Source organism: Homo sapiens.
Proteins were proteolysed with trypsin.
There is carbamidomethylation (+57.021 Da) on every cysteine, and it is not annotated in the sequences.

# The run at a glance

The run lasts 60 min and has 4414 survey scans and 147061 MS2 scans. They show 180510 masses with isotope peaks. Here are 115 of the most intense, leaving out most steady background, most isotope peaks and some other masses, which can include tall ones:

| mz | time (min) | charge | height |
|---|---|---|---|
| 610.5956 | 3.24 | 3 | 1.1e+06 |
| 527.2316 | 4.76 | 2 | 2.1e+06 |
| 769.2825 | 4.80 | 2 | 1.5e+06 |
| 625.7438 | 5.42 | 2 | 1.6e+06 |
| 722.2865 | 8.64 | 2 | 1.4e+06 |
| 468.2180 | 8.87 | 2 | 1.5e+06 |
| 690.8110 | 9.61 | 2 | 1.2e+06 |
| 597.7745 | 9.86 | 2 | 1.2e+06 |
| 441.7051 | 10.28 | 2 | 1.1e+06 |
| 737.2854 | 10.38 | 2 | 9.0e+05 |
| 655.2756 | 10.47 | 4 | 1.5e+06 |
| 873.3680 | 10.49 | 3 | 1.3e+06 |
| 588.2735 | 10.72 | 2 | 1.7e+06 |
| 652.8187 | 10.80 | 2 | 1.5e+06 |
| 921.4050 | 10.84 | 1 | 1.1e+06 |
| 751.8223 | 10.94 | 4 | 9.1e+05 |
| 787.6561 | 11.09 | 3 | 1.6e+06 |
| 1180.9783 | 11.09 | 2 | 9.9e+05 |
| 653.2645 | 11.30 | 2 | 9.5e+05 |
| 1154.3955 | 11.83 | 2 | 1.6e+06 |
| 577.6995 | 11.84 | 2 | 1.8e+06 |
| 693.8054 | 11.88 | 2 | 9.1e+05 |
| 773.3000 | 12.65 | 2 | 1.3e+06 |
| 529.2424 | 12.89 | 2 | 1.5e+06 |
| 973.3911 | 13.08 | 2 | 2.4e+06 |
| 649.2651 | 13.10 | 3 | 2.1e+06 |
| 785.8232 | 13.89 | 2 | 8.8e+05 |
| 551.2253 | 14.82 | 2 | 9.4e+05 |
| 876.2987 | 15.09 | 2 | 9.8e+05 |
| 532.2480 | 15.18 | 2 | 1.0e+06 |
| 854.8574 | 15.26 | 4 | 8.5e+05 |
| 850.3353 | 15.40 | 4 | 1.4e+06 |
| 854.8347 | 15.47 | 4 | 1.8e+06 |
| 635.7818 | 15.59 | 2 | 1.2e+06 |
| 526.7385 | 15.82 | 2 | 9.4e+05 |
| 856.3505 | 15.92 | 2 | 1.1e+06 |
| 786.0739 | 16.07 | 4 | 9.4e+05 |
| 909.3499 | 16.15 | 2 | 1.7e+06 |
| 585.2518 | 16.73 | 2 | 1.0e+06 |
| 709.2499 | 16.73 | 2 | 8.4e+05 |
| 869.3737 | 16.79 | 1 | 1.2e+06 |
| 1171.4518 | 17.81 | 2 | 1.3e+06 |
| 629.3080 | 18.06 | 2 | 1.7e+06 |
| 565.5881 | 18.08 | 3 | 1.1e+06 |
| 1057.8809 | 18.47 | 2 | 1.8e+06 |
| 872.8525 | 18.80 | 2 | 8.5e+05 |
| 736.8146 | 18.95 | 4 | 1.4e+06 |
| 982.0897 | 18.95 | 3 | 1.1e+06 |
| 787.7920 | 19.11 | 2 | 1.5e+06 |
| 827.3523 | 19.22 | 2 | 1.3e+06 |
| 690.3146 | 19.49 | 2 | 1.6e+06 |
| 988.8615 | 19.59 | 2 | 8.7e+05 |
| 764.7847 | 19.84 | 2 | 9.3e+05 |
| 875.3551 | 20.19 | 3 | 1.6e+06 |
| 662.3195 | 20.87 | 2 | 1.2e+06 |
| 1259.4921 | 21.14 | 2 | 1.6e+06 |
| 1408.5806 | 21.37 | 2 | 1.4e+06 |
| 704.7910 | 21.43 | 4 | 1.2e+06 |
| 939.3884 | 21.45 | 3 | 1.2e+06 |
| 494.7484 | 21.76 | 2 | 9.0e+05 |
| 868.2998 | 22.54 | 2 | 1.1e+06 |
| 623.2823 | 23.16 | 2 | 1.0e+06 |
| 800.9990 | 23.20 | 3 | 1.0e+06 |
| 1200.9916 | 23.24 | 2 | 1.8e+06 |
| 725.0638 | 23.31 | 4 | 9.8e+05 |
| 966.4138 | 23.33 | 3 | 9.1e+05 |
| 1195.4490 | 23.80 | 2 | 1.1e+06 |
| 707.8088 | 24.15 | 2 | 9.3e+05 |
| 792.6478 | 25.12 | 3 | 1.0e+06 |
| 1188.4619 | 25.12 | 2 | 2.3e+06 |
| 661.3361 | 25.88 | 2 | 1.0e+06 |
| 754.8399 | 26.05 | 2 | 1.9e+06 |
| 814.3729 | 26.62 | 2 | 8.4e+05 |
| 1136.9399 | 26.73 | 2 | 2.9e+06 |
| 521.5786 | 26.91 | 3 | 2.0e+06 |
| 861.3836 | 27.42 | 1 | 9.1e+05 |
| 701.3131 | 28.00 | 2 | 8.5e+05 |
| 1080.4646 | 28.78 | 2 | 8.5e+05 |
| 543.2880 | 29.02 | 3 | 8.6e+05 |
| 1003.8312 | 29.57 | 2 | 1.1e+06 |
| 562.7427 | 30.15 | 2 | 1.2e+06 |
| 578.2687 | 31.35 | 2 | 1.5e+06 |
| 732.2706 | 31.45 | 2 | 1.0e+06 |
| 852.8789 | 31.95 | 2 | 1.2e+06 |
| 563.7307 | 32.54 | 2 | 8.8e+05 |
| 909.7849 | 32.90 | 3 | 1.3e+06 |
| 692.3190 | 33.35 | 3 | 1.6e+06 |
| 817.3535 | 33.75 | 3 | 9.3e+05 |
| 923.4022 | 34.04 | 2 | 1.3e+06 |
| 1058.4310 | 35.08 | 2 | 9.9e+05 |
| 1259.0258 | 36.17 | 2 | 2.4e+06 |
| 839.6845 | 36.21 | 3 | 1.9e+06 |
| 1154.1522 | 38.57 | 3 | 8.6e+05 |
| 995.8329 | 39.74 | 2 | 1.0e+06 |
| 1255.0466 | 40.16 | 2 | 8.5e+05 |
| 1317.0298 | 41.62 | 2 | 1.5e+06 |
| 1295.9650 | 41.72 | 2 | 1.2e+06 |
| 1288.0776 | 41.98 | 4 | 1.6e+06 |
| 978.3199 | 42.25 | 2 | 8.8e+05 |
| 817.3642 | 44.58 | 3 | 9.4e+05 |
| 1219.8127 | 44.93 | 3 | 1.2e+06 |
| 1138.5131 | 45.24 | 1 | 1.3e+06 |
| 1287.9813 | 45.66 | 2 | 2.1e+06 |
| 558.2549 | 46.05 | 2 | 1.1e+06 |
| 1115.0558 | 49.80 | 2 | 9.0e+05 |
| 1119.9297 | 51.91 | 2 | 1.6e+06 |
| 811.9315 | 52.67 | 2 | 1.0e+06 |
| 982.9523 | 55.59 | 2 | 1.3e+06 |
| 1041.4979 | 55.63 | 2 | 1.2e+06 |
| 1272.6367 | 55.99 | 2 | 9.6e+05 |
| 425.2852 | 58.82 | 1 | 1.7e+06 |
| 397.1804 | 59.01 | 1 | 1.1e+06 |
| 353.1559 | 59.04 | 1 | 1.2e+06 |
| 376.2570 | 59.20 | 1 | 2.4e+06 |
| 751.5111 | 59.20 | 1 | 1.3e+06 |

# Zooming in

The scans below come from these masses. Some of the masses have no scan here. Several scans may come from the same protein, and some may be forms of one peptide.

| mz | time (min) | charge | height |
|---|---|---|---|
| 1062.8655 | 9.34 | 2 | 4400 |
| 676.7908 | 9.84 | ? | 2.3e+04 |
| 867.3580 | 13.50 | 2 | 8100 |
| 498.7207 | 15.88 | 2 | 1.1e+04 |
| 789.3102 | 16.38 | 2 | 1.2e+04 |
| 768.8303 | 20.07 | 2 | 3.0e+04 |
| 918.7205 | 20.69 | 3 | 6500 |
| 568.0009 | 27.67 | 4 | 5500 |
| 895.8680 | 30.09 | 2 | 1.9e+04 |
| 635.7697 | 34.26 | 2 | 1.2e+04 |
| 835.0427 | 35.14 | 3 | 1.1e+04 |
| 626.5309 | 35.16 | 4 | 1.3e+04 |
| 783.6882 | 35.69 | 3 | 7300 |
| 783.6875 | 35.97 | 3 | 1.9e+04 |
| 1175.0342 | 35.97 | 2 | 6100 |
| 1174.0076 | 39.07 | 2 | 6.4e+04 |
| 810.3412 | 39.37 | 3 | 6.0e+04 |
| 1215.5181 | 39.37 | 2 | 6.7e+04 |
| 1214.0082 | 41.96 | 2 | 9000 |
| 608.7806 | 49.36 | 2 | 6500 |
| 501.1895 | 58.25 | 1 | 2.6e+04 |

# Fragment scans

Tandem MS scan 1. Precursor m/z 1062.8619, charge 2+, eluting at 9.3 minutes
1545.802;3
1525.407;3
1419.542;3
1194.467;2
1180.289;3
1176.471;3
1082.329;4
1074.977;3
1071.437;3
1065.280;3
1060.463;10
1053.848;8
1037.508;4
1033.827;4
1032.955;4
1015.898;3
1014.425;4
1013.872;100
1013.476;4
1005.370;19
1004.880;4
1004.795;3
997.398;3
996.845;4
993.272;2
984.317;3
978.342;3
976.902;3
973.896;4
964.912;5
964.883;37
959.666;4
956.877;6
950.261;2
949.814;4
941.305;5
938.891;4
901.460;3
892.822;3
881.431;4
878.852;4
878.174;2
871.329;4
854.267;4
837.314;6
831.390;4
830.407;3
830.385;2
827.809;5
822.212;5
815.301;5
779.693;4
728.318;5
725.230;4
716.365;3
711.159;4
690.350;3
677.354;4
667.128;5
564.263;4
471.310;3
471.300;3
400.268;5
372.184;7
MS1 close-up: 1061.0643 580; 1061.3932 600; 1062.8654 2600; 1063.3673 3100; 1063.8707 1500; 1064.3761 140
Best hit: KQDS(+79.97)S(+79.97)DEDDDDDEAPKR (high, 99%)
Protein: Chromodomain-helicase-DNA-binding protein 2 (CHD2, O14647)
Peak annotations: {"372.184": "b3", "400.268": "y3", "471.300": "y4", "830.407": "y7", "949.814": "y16-H3PO4++", "950.261": "b7", "1013.872": "p-H3PO4++", "1053.848": "p-H2O++", "1060.463": "y9", "1065.280": "b8", "1082.329": "b9-H3PO4", "1180.289": "b9", "1419.542": "y12", "1525.407": "b12"}

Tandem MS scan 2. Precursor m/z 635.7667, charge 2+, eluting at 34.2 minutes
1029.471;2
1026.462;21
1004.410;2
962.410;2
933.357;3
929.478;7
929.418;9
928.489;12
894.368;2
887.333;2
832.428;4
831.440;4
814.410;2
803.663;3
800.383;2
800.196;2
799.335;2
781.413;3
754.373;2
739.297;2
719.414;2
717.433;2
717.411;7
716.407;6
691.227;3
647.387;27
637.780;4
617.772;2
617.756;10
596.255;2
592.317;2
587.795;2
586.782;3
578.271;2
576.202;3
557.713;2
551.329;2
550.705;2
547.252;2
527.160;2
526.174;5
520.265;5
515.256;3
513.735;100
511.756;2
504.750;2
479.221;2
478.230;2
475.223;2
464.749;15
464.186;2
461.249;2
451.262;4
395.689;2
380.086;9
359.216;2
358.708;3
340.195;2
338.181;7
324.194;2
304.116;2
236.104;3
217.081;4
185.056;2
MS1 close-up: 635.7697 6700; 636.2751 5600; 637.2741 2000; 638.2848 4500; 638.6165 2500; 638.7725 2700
Best hit: DEPDS(+79.97)PVLYR (high, 99%)
Protein: Ras association domain-containing protein 6 (RASSF6, Q6ZTQ3)
Peak annotations: {"217.081": "a2", "324.194": "y5++", "338.181": "y2", "358.708": "y6-H3PO4++", "380.086": "internal-PDS(+79.97)", "451.262": "y3", "464.749": "y8-H3PO4++", "513.735": "y8++", "526.174": "b5-H3PO4", "576.202": "internal-PDS(+79.97)PV", "586.782": "p-H3PO4++", "647.387": "y5", "716.407": "y6-H3PO4", "831.440": "y7-H3PO4", "928.489": "y8-H3PO4", "929.418": "y7", "933.357": "b8", "1026.462": "y8"}

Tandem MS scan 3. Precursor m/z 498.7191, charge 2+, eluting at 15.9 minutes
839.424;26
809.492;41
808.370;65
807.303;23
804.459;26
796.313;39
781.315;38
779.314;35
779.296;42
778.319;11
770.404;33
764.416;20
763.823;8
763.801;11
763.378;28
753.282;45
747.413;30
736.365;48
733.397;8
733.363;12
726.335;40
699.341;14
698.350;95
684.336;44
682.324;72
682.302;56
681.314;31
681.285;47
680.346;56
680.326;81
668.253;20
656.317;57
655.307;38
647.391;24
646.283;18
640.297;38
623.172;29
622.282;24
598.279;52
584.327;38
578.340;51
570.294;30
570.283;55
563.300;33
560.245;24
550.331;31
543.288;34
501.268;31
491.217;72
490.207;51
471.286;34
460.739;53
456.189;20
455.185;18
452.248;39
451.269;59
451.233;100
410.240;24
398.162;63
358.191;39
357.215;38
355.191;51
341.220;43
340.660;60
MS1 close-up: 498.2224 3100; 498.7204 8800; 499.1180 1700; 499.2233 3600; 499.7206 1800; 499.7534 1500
Best hit: SIQS(+79.97)QEPK (high, 98%)
Protein: b(0,+)-type amino acid transporter 1 (SLC7A9, P82251)
Peak annotations: {"355.191": "y3-H2O", "490.207": "p-NH3++", "501.268": "y4", "570.283": "y5-H3PO4", "655.307": "b6-H3PO4", "668.253": "y5", "698.350": "y6-H3PO4", "753.282": "b6", "778.319": "y6-H2O", "779.296": "y6-NH3", "796.313": "y6"}

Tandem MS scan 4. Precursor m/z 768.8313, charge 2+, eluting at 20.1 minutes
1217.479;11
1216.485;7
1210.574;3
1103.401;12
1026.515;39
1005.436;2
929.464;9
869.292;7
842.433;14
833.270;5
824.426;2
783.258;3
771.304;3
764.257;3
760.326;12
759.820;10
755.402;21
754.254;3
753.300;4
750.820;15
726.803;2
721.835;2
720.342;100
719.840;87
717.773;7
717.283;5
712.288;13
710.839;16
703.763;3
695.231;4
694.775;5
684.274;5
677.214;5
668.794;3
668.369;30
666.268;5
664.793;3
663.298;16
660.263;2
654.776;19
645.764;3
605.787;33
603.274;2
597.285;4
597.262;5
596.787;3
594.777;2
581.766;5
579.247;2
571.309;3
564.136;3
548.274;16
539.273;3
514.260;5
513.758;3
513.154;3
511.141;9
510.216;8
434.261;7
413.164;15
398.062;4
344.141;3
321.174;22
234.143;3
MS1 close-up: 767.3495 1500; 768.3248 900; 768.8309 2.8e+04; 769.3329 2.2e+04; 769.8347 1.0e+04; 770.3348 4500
Best hit: IDDS(+79.97)PSSSPHLSSK (high, 99%)
Protein: Breakpoint cluster region protein (BCR, P11274)
Peak annotations: {"234.143": "y2", "321.174": "y3", "344.141": "b3", "413.164": "b4-H3PO4", "434.261": "y4", "510.216": "b5-H3PO4", "511.141": "b4", "513.758": "y10++", "548.274": "y11-H3PO4++", "571.309": "y5", "597.262": "y11++", "603.274": "b12-H3PO4++", "605.787": "y12-H3PO4++", "645.764": "y12-H2O++", "654.776": "y12++", "663.298": "y13-H3PO4++", "668.369": "y6", "677.214": "b6-H2O", "684.274": "b7-H3PO4", "695.231": "b6", "703.763": "y13-NH3++", "712.288": "y13++", "719.840": "p-H3PO4++", "720.342": "p-H3PO4++ isotope", "755.402": "y7", "759.820": "p-H2O++", "760.326": "p-NH3++", "764.257": "b7-H2O", "771.304": "b8-H3PO4", "824.426": "y8-H2O", "842.433": "y8", "869.292": "b8", "929.464": "y9", "1005.436": "b10-H3PO4", "1026.515": "y10", "1103.401": "b10", "1210.574": "y12-H3PO4", "1216.485": "b11"}

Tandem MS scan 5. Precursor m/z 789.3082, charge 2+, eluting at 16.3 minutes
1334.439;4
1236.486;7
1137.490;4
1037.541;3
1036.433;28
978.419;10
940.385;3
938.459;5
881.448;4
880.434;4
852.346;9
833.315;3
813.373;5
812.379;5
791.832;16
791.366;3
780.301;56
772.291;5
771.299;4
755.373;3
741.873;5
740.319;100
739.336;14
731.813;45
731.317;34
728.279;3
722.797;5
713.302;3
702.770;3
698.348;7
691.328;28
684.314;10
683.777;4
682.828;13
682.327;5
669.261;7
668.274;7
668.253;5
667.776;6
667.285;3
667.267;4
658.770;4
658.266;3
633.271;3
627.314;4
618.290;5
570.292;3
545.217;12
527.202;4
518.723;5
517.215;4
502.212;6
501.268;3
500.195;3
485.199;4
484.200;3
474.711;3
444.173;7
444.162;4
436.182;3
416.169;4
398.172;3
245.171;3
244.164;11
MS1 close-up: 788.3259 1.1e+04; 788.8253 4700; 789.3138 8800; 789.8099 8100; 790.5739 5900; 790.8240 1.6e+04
Best hit: EDEKS(+79.97)IQS(+79.97)QEPK (high, 99%)
Protein: b(0,+)-type amino acid transporter 1 (SLC7A9, P82251)
Peak annotations: {"244.164": "y2", "484.200": "b4-H2O", "501.268": "y4", "502.212": "b4", "570.292": "y5-H3PO4", "618.290": "y10-H3PO4++", "658.266": "y10-H2O++", "658.770": "y10-NH3++", "667.267": "y10++", "668.274": "y5", "684.314": "b6-H3PO4", "698.348": "y6-H3PO4", "740.319": "p-H3PO4++", "780.301": "p-H2O++", "812.379": "b7-H3PO4", "978.419": "y8-H3PO4", "1236.486": "b10-H3PO4", "1334.439": "b10"}

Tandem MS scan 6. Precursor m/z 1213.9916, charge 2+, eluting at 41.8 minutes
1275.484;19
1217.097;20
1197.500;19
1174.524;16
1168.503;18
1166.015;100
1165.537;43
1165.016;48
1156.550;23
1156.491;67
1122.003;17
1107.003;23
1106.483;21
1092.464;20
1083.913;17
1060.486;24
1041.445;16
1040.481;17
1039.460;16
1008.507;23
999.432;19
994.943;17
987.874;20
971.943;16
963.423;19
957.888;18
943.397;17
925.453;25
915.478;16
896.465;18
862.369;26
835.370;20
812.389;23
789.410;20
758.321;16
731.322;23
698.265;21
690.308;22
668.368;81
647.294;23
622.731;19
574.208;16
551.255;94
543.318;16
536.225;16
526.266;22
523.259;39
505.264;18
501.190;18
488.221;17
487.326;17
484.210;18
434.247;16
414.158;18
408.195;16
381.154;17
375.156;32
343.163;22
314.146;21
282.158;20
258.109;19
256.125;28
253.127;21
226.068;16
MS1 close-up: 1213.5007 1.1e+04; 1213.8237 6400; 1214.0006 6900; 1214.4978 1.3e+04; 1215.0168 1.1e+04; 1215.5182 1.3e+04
Best hit: HQDGLPYIDDS(+79.97)PSSS(+79.97)PHLSSK (medium, 70%); or HQDGLPYIDDS(+79.97)PS(+79.97)SSPHLSSK (very low, 5%); or HQDGLPYIDDS(+79.97)PSS(+79.97)SPHLSSK (very low, 5%)
Protein: Breakpoint cluster region protein (BCR, P11274), if the peptide is right
Peak annotations (best match): {"381.154": "b3", "523.259": "a5", "551.255": "b5", "668.368": "y6", "835.370": "y7", "1008.507": "y10-H3PO4", "1106.483": "y10", "1165.016": "p-H3PO4++"}

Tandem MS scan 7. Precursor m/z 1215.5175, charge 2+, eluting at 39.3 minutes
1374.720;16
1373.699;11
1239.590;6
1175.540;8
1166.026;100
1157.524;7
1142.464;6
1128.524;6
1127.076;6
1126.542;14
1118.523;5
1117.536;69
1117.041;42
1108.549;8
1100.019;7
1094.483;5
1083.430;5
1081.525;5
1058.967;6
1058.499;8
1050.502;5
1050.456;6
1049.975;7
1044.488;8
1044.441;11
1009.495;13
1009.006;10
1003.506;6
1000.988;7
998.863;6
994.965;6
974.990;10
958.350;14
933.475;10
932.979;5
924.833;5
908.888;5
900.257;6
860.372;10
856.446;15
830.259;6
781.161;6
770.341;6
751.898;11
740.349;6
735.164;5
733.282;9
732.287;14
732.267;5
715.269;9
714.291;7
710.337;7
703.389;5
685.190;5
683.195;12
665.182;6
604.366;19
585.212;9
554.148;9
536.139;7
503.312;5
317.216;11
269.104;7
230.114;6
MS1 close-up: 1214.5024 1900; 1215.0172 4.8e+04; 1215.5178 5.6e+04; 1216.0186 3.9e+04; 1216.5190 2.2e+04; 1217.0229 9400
Best hit: S(+79.97)ES(+79.97)TSEFKPGYSLHDTSVAVK selected as M+1 (very low, 35%); or S(+79.97)ESTS(+79.97)EFKPGYSLHDTSVAVK selected as M+1 (very low, 25%); or S(+79.97)EST(+79.97)SEFKPGYSLHDTSVAVK selected as M+1 (very low, 25%)
Protein: Probable G-protein coupled receptor 34 (GPR34, Q9UPC5)
Peak annotations (best match): {"317.216": "y3", "503.312": "y5", "554.148": "b5-H3PO4", "604.366": "y6", "683.195": "b6-H3PO4", "781.161": "b6", "830.259": "b7-H3PO4", "856.446": "y8", "932.979": "y17++", "933.475": "y17++ isotope", "958.350": "b8-H3PO4", "974.990": "y18-NH3++", "998.863": "b17-NH3++", "1058.499": "y19-NH3++", "1083.430": "b19-H2O++", "1166.026": "p-H3PO4++", "1373.699": "y13"}

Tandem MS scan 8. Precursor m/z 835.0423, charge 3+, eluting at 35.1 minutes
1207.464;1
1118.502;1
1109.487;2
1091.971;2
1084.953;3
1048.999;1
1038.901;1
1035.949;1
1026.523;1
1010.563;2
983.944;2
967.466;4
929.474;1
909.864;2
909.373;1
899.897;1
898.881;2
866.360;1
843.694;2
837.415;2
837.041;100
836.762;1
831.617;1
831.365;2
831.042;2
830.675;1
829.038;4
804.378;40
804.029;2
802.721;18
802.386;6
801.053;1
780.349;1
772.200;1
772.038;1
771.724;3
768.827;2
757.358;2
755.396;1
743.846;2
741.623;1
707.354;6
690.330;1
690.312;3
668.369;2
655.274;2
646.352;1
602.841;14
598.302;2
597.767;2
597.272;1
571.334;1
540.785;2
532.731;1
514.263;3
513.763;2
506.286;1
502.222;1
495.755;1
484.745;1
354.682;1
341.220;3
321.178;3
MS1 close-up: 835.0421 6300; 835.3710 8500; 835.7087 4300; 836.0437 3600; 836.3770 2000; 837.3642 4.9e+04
Against scan 4, this peptide measures about 966.46 Da heavier. Recurring here: scan 4's y3, y6, y7, y9, y10, y10++ and y11++.
Best hit: RHQDGLPYIDDS(+79.97)PSSSPHLSSK (high, 99%)
Protein: Breakpoint cluster region protein (BCR, P11274)
Peak annotations: {"321.178": "y3", "513.763": "y10++", "540.785": "b9++", "597.272": "y11++", "598.302": "b10++", "668.369": "y6", "690.312": "b12-H3PO4++", "690.330": "b6-NH3", "707.354": "b6", "755.396": "y7", "768.827": "y14++", "802.386": "p-H3PO4+++", "829.038": "p-H2O+++", "831.365": "b14++", "866.360": "b15-NH3++", "898.881": "y16++", "909.373": "b16-H2O++", "909.864": "b16-NH3++", "929.474": "y9", "967.466": "b8", "983.944": "y18++", "1026.523": "y10", "1091.971": "b19++"}

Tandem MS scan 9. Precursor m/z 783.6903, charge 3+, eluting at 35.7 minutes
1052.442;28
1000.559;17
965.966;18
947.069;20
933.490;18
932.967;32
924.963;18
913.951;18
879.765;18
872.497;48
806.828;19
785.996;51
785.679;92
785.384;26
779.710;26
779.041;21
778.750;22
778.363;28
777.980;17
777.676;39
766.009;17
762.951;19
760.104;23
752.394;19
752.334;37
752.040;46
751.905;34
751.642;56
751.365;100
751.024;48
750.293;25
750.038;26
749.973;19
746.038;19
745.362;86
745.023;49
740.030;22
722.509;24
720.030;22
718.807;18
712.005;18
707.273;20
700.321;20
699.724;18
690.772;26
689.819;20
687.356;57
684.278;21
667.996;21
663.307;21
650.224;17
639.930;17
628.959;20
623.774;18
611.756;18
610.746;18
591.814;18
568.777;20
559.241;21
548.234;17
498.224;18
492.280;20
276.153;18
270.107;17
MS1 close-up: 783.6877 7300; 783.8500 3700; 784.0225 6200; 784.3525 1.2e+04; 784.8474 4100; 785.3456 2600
Best hit: S(+79.97)ESTSEFKPGYSLHDTSVAVK (low, 60%); or SES(+79.97)TSEFKPGYSLHDTSVAVK (very low, 15%); or SEST(+79.97)SEFKPGYSLHDTSVAVK (very low, 5%)
Protein: Probable G-protein coupled receptor 34 (GPR34, Q9UPC5)
Peak annotations (best match): {"687.356": "y13++", "690.772": "b12++", "750.293": "b7-H3PO4", "751.024": "p-H3PO4+++", "751.365": "p-H3PO4+++ isotope", "777.676": "p-H2O+++", "806.828": "b14-H2O++", "932.967": "y17++", "1052.442": "b19++"}

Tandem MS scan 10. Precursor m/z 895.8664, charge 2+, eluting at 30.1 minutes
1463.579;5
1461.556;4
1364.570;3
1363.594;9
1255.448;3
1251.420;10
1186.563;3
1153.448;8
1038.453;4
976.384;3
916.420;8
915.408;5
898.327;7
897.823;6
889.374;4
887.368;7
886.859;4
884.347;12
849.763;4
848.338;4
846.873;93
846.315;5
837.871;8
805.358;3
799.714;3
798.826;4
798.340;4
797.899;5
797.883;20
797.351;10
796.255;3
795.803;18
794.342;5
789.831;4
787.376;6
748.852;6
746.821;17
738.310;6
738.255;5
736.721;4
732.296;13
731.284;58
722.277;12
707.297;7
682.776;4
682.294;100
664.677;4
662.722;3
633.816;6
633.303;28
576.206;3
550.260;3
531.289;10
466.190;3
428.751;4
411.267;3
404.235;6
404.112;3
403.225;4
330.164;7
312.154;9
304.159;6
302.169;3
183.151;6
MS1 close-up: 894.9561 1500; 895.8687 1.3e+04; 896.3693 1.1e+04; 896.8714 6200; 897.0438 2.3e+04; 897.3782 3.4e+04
Best hit: VTEPIS(+79.97)AES(+79.97)GEQVER (high, 99%)
Protein: Apolipoprotein L1 (APOL1, O14791)
Peak annotations: {"302.169": "a3", "304.159": "y2", "312.154": "b3-H2O", "330.164": "b3", "403.225": "y3", "531.289": "y4", "682.294": "y12-H3PO4++", "707.297": "b6", "722.277": "y12-H2O++", "731.284": "y12++", "746.821": "y13-H3PO4++", "795.803": "y13++", "846.873": "p-H3PO4++", "884.347": "y7", "886.859": "p-H2O++", "887.368": "p-H2O++ isotope", "915.408": "y8-H3PO4", "1153.448": "y10-H3PO4", "1251.420": "y10", "1461.556": "y12"}

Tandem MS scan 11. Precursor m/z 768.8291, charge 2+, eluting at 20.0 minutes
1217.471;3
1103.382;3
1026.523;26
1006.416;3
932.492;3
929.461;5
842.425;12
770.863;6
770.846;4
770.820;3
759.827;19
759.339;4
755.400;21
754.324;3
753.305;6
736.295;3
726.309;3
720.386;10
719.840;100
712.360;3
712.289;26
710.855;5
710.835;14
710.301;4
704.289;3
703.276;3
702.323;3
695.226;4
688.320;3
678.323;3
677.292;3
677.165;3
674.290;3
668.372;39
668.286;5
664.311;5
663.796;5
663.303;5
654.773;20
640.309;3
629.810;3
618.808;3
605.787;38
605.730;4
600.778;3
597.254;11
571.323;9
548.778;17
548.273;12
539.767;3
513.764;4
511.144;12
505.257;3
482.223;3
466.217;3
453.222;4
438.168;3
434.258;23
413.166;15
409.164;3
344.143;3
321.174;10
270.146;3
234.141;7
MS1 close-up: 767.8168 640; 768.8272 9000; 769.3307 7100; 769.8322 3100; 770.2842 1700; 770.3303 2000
The same precursor as scan 4 and at about the same time. Shared peaks include scan 4's y7, y8, y9, y10, y10++, y11++, y12++ and y13++.
Best hit: IDDS(+79.97)PSSSPHLSSK (high, 99%)
Protein: Breakpoint cluster region protein (BCR, P11274)
Peak annotations: {"234.141": "y2", "321.174": "y3", "344.143": "b3", "413.166": "b4-H3PO4", "434.258": "y4", "505.257": "y10-NH3++", "511.144": "b4", "513.764": "y10++", "548.273": "y11-H3PO4++", "571.323": "y5", "597.254": "y11++", "605.787": "y12-H3PO4++", "654.773": "y12++", "663.303": "y13-H3PO4++", "668.372": "y6", "695.226": "b6", "703.276": "y13-H2O++", "712.289": "y13++", "719.840": "p-H3PO4++", "755.400": "y7", "759.827": "p-H2O++", "842.425": "y8", "929.461": "y9", "1026.523": "y10", "1103.382": "b10"}

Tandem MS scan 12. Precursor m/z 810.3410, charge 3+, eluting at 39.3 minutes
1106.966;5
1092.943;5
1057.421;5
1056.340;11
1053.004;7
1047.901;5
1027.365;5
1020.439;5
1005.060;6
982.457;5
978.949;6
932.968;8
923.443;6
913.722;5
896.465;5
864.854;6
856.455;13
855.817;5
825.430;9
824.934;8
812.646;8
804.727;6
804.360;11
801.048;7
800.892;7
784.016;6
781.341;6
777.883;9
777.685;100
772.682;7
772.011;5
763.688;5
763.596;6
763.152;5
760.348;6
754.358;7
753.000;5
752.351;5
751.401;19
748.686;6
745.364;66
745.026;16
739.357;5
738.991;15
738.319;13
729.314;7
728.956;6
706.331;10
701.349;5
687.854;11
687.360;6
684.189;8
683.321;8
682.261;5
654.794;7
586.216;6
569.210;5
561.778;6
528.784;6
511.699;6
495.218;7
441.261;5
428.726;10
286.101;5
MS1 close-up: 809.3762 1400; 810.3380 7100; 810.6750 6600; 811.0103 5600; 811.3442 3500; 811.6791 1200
Best hit: S(+79.97)EST(+79.97)SEFKPGYSLHDTSVAVK (very low, 30%); or SES(+79.97)T(+79.97)SEFKPGYSLHDTSVAVK (very low, 25%); or S(+79.97)ES(+79.97)TSEFKPGYSLHDTSVAVK (very low, 15%); or SES(+79.97)TS(+79.97)EFKPGYSLHDTSVAVK (very low, 10%)
Protein: Probable G-protein coupled receptor 34 (GPR34, Q9UPC5), if the peptide is right
Peak annotations (best match): {"286.101": "b3-H3PO4", "428.726": "y8++", "528.784": "y10++", "687.360": "y13++", "751.401": "y14++", "763.152": "b6-H2O", "777.685": "p-H3PO4+++", "824.934": "y15++", "825.430": "y15++ isotope", "855.817": "b14++", "856.455": "y8", "932.968": "y17++", "1047.901": "b18-H2O++", "1056.340": "b8"}

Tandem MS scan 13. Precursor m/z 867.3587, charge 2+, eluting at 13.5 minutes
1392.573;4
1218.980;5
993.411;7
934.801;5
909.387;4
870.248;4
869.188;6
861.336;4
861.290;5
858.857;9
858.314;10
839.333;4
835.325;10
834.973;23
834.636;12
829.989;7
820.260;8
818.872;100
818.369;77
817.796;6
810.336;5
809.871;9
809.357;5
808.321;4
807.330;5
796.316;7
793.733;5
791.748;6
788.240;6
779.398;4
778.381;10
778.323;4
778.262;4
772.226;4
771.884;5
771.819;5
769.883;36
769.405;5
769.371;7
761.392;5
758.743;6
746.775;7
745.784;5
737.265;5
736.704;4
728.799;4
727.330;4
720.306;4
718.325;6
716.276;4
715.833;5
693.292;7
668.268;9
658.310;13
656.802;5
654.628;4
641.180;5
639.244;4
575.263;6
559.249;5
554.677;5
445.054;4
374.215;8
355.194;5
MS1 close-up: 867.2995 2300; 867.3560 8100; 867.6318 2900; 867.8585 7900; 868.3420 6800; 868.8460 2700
Best hit: REDEKS(+79.97)IQS(+79.97)QEPK (fairly high, 90%)
Protein: b(0,+)-type amino acid transporter 1 (SLC7A9, P82251)
Peak annotations: {"355.194": "y3-H2O", "658.310": "b5", "668.268": "y5", "716.276": "y11-NH3++", "727.330": "b6-H3PO4", "737.265": "b11-NH3++", "745.784": "b11++", "778.323": "y6-H2O", "796.316": "y6", "818.369": "p-H3PO4++", "818.872": "p-H3PO4++ isotope", "858.857": "p-NH3++", "1392.573": "b11-H3PO4"}

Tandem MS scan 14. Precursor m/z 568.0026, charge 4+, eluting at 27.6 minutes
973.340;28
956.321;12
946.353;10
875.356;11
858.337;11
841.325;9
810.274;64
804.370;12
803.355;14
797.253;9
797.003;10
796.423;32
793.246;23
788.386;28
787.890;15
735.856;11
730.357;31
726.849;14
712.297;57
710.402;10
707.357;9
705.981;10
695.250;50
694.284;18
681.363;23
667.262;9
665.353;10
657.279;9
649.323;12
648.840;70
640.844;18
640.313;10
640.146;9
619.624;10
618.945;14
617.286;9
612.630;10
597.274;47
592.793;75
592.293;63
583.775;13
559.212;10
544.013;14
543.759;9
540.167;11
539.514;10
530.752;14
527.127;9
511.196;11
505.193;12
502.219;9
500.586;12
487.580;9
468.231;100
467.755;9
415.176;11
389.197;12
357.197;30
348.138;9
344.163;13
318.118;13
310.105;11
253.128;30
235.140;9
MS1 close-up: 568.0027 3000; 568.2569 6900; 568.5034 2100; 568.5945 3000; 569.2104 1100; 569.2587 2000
Best hit: RNS(+79.97)QEDYLSYHSNTLKPH (fairly high, 90%)
Protein: Ras association domain-containing protein 6 (RASSF6, Q6ZTQ3)
Peak annotations: {"253.128": "y2", "468.231": "b4-H3PO4", "583.775": "y10-NH3++", "592.293": "y10++", "592.793": "y10++ isotope", "597.274": "b5-H3PO4", "640.313": "y11-NH3++", "648.840": "y11++", "695.250": "b5", "712.297": "b6-H3PO4", "730.357": "y12++", "787.890": "y13++", "793.246": "b6-NH3", "796.423": "y7", "810.274": "b6", "875.356": "b7-H3PO4", "956.321": "b7-NH3", "973.340": "b7"}

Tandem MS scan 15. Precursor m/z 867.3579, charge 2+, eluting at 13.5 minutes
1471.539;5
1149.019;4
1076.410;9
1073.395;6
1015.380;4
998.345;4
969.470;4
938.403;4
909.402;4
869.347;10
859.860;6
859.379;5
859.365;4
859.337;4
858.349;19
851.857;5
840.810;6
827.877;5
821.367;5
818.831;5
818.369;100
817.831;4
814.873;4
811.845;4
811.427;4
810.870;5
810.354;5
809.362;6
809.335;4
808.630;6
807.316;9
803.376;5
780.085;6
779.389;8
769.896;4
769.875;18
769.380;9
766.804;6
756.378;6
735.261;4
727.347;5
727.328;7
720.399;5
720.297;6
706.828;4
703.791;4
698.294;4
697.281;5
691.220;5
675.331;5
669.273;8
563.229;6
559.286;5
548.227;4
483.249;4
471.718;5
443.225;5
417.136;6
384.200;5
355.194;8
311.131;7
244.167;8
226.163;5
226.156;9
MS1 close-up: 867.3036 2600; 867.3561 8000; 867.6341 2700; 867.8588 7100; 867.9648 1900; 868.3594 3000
Best hit: REDEKS(+79.97)IQS(+79.97)QEPK (fairly high, 90%)
Protein: b(0,+)-type amino acid transporter 1 (SLC7A9, P82251)
Peak annotations: {"226.156": "y2-H2O", "244.167": "y2", "355.194": "y3-H2O", "483.249": "y4-H2O", "727.328": "b6-H3PO4", "807.316": "b6-H2O", "811.427": "y7-H3PO4", "818.369": "p-H3PO4++", "858.349": "p-H2O++", "909.402": "y7", "938.403": "b7", "1076.410": "y8"}

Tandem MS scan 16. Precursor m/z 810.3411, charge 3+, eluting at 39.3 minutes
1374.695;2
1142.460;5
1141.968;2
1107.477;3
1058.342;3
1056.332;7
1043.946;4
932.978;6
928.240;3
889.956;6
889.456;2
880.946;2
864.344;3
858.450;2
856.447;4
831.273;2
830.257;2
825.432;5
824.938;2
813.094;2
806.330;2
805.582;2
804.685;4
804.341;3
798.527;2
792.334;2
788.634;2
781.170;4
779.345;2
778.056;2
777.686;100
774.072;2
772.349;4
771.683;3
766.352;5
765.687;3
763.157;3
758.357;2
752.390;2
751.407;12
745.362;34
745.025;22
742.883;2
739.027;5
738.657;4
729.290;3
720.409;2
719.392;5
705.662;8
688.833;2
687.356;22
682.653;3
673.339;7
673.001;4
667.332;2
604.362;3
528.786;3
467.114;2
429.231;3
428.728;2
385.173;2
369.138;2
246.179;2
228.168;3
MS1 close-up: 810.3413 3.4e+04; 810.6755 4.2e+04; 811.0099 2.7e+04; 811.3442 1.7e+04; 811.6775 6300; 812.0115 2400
Best hit: S(+79.97)ES(+79.97)TSEFKPGYSLHDTSVAVK (low, 55%); or S(+79.97)EST(+79.97)SEFKPGYSLHDTSVAVK (very low, 25%); or SES(+79.97)T(+79.97)SEFKPGYSLHDTSVAVK (very low, 10%)
Protein: Probable G-protein coupled receptor 34 (GPR34, Q9UPC5)
Peak annotations (best match): {"246.179": "y2", "428.728": "y8++", "467.114": "b4-H3PO4", "528.786": "y10++", "604.362": "y6", "687.356": "y13++", "719.392": "y7", "742.883": "y14-NH3++", "751.407": "y14++", "763.157": "b6-H2O", "777.686": "p-H3PO4+++", "781.170": "b6", "804.341": "p-H2O+++", "804.685": "p-NH3+++", "824.938": "y15++", "830.257": "b7-H3PO4", "856.447": "y8", "864.344": "b15-H3PO4++", "880.946": "y16-NH3++", "889.456": "y16++", "928.240": "b7", "932.978": "y17++", "1056.332": "b8", "1141.968": "b20++", "1142.460": "b20++ isotope"}

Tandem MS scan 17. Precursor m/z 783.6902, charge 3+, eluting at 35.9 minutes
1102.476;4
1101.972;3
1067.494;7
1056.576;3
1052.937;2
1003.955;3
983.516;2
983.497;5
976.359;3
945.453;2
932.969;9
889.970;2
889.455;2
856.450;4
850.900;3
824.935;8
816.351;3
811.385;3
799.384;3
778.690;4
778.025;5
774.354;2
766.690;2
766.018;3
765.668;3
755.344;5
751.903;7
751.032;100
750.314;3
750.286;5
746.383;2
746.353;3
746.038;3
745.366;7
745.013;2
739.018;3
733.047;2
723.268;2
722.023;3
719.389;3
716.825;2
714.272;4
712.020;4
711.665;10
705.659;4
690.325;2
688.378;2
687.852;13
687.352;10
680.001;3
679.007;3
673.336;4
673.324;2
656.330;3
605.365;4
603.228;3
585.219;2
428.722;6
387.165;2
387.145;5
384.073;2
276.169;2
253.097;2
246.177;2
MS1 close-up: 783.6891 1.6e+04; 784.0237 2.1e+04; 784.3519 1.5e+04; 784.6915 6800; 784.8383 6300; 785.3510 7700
Best hit: S(+79.97)ESTSEFKPGYSLHDTSVAVK (medium, 65%); or SES(+79.97)TSEFKPGYSLHDTSVAVK (very low, 30%)
Protein: Probable G-protein coupled receptor 34 (GPR34, Q9UPC5)
Peak annotations (best match): {"246.177": "y2", "276.169": "internal-FK", "384.073": "b3", "387.145": "b4-H3PO4", "428.722": "y8++", "603.228": "b6-H3PO4", "687.352": "y13++", "687.852": "y13++ isotope", "719.389": "y7", "750.286": "b7-H3PO4", "751.032": "p-H3PO4+++", "778.025": "p-NH3+++", "824.935": "y15++", "856.450": "y8", "889.455": "y16++", "932.969": "y17++", "976.359": "b8", "983.497": "y18++", "1056.576": "y10", "1101.972": "b20++", "1102.476": "b20++ isotope"}

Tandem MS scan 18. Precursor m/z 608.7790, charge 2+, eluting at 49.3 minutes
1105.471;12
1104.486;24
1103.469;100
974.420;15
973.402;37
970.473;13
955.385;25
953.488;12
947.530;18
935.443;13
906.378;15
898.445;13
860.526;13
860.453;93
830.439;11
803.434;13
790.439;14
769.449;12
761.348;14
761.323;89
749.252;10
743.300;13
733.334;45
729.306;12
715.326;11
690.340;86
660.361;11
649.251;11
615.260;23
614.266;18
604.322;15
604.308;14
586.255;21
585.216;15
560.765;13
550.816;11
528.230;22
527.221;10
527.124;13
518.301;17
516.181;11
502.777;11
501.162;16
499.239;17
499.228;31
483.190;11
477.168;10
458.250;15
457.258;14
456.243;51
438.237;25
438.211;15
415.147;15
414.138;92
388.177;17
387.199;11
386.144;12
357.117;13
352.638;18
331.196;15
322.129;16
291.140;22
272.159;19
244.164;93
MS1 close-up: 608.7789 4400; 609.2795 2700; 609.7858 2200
Best hit: IY(+79.97)GISFPDPK (high, 99%)
Protein: Threonine--tRNA ligase 1, cytoplasmic (TARS1, P26639)
Peak annotations: {"244.164": "y2", "357.117": "b2", "386.144": "a3", "414.138": "b3", "438.237": "y4-H2O", "456.243": "y4", "499.228": "a4", "527.221": "b4", "614.266": "b5", "690.340": "y6", "743.300": "b6-H2O", "761.323": "b6", "803.434": "y7", "860.453": "y8", "955.385": "b8-H2O", "973.402": "b8", "1103.469": "y9"}

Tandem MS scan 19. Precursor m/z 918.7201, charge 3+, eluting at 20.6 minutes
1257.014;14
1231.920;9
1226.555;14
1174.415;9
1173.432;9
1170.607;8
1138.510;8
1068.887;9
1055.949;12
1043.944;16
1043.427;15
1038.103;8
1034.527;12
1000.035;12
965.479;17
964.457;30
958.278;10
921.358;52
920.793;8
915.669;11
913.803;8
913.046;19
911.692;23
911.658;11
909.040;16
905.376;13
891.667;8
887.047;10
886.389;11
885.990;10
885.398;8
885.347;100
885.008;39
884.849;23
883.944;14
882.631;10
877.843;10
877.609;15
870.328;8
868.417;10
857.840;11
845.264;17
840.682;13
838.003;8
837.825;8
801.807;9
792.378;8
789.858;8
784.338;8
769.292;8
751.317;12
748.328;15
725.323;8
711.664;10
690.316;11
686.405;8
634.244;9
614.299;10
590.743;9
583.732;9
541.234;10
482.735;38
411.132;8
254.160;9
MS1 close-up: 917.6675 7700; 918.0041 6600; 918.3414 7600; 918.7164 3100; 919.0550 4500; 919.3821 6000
Best hit: SRS(+79.97)PSQNSQQSFDSSSPPTPQCHK (very low, 20%); or S(+79.97)RSPSQNSQQSFDSSSPPTPQCHK (very low, 20%)
Protein: Breakpoint cluster region protein (BCR, P11274), if the peptide is right
Peak annotations (best match): {"411.132": "b3", "482.735": "y8++", "590.743": "b10++", "634.244": "b11++", "913.046": "p-NH3+++", "964.457": "y8", "1043.427": "b19++", "1138.510": "y10"}

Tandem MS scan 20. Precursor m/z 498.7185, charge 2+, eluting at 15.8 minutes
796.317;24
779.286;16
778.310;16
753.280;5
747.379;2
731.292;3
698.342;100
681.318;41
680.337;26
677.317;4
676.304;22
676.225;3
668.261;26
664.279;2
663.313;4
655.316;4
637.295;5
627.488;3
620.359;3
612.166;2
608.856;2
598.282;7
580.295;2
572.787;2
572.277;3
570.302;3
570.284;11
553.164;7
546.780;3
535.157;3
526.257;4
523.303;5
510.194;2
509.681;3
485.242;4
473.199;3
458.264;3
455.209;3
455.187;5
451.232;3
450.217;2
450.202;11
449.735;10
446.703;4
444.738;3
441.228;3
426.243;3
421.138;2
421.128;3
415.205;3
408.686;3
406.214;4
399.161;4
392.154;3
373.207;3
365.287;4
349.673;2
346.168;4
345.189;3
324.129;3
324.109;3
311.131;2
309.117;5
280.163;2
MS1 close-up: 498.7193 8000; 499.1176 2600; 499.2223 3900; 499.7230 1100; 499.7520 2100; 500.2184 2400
The same precursor as scan 3 and at about the same time. The peaks in common include scan 3's b6, y5 and y6.
Best hit: SIQS(+79.97)QEPK (high, 99%)
Protein: b(0,+)-type amino acid transporter 1 (SLC7A9, P82251)
Peak annotations: {"349.673": "y6-H3PO4++", "373.207": "y3", "406.214": "y7-H3PO4++", "449.735": "p-H3PO4++", "455.209": "y7++", "526.257": "b5-H3PO4", "553.164": "internal-QS(+79.97)QE", "570.284": "y5-H3PO4", "668.261": "y5", "698.342": "y6-H3PO4", "753.280": "b6", "778.310": "y6-H2O", "779.286": "y6-NH3", "796.317": "y6"}

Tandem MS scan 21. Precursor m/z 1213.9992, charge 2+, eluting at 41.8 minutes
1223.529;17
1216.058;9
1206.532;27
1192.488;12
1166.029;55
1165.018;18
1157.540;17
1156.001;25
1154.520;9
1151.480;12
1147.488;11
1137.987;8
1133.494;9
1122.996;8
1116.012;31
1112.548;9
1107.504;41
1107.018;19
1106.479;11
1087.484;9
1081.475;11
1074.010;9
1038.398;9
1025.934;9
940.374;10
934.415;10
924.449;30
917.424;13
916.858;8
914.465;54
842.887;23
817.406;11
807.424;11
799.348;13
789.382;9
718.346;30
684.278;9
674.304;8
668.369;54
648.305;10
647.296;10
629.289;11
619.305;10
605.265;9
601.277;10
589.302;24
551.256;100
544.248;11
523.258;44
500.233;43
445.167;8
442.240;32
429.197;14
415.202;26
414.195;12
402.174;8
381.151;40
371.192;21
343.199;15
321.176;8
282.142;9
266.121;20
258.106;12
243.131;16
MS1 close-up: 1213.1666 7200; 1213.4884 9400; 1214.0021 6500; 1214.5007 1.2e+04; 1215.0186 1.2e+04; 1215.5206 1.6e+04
Best hit: HQDGLPYIDDS(+79.97)PSSS(+79.97)PHLSSK (medium, 65%); or HQDGLPYIDDS(+79.97)PS(+79.97)SSPHLSSK (very low, 15%); or HQDGLPYIDDS(+79.97)PSS(+79.97)SPHLSSK (very low, 5%)
Protein: Breakpoint cluster region protein (BCR, P11274)
Peak annotations (best match): {"266.121": "b2", "321.176": "y3", "381.151": "b3", "414.195": "internal-QDGL", "523.258": "a5", "551.256": "b5", "648.305": "b6", "668.369": "y6", "924.449": "b8", "1106.479": "y10", "1154.520": "b10", "1165.018": "p-H3PO4++", "1223.529": "b11-H3PO4"}

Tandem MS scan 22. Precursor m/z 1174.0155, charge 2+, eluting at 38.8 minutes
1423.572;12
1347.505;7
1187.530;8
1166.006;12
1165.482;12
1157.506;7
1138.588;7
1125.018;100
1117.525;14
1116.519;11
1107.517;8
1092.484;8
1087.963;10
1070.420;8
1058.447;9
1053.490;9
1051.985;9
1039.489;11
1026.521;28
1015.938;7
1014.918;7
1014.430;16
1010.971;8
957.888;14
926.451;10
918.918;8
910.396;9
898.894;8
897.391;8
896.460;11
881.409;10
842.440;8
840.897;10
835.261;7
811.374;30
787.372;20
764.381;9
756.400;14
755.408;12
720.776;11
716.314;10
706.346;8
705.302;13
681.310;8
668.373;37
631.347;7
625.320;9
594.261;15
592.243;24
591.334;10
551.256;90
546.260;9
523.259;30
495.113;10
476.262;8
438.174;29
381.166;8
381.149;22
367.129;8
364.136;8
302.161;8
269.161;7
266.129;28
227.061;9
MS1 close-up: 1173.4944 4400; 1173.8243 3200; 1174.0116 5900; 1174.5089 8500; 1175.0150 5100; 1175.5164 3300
Against scan 8, the neutral mass is about 156.09 Da lighter. Recurring here: scan 8's y6, y7, y10 and y16++. Shifted by that mass: scan 8's b6 to 551.256 (b5 here), b8 to 811.374 (b7 here).
Best hit: HQDGLPYIDDS(+79.97)PSSSPHLSSK (high, 99%)
Protein: Breakpoint cluster region protein (BCR, P11274)
Peak annotations: {"266.129": "b2", "381.149": "b3", "438.174": "b4", "495.113": "internal-DDS(+79.97)P", "523.259": "a5", "551.256": "b5", "668.373": "y6", "755.408": "y7", "811.374": "b7", "842.440": "y8", "898.894": "y16++", "1026.521": "y10", "1039.489": "b9", "1051.985": "b20-H3PO4++", "1125.018": "p-H3PO4++", "1423.572": "y13"}

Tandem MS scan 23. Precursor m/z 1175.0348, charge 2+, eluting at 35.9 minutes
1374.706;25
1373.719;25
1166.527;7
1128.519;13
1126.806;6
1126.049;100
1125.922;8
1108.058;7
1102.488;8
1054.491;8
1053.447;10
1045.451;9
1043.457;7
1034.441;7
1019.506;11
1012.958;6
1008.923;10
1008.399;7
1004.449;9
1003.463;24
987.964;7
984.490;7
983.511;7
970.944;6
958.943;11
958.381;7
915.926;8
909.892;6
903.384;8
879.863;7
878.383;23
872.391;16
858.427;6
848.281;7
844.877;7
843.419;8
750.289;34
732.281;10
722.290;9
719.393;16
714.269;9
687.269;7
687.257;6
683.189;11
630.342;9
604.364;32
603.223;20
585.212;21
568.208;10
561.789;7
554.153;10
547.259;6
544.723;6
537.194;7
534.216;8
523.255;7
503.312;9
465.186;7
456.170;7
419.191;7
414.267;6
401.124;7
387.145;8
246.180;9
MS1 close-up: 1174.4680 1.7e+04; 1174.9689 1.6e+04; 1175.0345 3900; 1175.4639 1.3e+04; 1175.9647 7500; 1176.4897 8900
Best hit: S(+79.97)ESTSEFKPGYSLHDTSVAVK (low, 60%); or SES(+79.97)TSEFKPGYSLHDTSVAVK (very low, 20%); or SESTS(+79.97)EFKPGYSLHDTSVAVK (very low, 5%)
Protein: Probable G-protein coupled receptor 34 (GPR34, Q9UPC5)
Peak annotations (best match): {"246.180": "y2", "387.145": "b4-H3PO4", "503.312": "y5", "554.153": "b5-H2O", "603.223": "b6-H3PO4", "604.364": "y6", "683.189": "b6-H2O", "719.393": "y7", "750.289": "b7-H3PO4", "848.281": "b7", "878.383": "b8-H3PO4", "958.381": "b17-H2O++", "983.511": "y18++", "1003.463": "b19-H3PO4++", "1008.399": "b18-NH3++", "1043.457": "b19-H2O++", "1126.049": "p-H3PO4++", "1166.527": "p-NH3++", "1373.719": "y13"}

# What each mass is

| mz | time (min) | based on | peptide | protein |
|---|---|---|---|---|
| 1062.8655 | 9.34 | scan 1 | KQDS(+79.97)S(+79.97)DEDDDDDEAPKR | CHD2 |
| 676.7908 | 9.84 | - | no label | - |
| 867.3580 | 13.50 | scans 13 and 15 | REDEKS(+79.97)IQS(+79.97)QEPK | SLC7A9 |
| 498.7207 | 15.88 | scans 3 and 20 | SIQS(+79.97)QEPK | SLC7A9 |
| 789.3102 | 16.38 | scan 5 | EDEKS(+79.97)IQS(+79.97)QEPK | SLC7A9 |
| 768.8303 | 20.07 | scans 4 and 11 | IDDS(+79.97)PSSSPHLSSK | BCR |
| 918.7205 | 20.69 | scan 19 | SRS(+79.97)PSQNSQQSFDSSSPPTPQCHK (only a guess) | BCR, if the peptide is right |
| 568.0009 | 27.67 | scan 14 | RNS(+79.97)QEDYLSYHSNTLKPH | RASSF6 |
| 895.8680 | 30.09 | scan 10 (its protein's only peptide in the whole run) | VTEPIS(+79.97)AES(+79.97)GEQVER | APOL1 (rests on one peptide) |
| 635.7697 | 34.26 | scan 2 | DEPDS(+79.97)PVLYR | RASSF6 |
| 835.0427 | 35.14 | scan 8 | RHQDGLPYIDDS(+79.97)PSSSPHLSSK | BCR |
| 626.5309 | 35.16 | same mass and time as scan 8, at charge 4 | RHQDGLPYIDDS(+79.97)PSSSPHLSSK | BCR |
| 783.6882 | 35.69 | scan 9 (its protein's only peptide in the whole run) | S(+79.97)ESTSEFKPGYSLHDTSVAVK (site uncertain) | GPR34 (rests on one peptide) |
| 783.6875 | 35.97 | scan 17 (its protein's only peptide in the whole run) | S(+79.97)ESTSEFKPGYSLHDTSVAVK (site uncertain) | GPR34 (rests on one peptide) |
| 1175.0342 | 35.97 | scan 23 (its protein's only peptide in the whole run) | S(+79.97)ESTSEFKPGYSLHDTSVAVK (site uncertain) | GPR34 (rests on one peptide) |
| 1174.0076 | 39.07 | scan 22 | HQDGLPYIDDS(+79.97)PSSSPHLSSK | BCR |
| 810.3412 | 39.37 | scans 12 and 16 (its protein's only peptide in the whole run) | S(+79.97)ES(+79.97)TSEFKPGYSLHDTSVAVK (site uncertain) | GPR34 (rests on one peptide) |
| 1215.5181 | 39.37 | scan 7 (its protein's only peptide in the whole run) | S(+79.97)ES(+79.97)TSEFKPGYSLHDTSVAVK selected as M+1 (site uncertain) | GPR34 (rests on one peptide) |
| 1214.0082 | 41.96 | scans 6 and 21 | HQDGLPYIDDS(+79.97)PSSS(+79.97)PHLSSK (uncertain) | BCR, if the peptide is right |
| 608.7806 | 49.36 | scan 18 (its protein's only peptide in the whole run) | IY(+79.97)GISFPDPK | TARS1 (rests on one peptide) |
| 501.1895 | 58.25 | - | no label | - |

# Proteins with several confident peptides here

- Scans 2 and 14: 2 peptides of Ras association domain-containing protein 6 (RASSF6, Q6ZTQ3). These scans cover residues 155-172 and 175-184 of its 369 residues.
- Scans 3, 5, 13, 15 and 20: 3 peptides of b(0,+)-type amino acid transporter 1 (SLC7A9, P82251). These scans cover residues 10-22 of its 487 residues.
- Scans 4, 8, 11, 21 and 22: 3 peptides of Breakpoint cluster region protein (BCR, P11274). These scans cover residues 448-469 of its 1271 residues. Scans 6 and 19 may belong here too.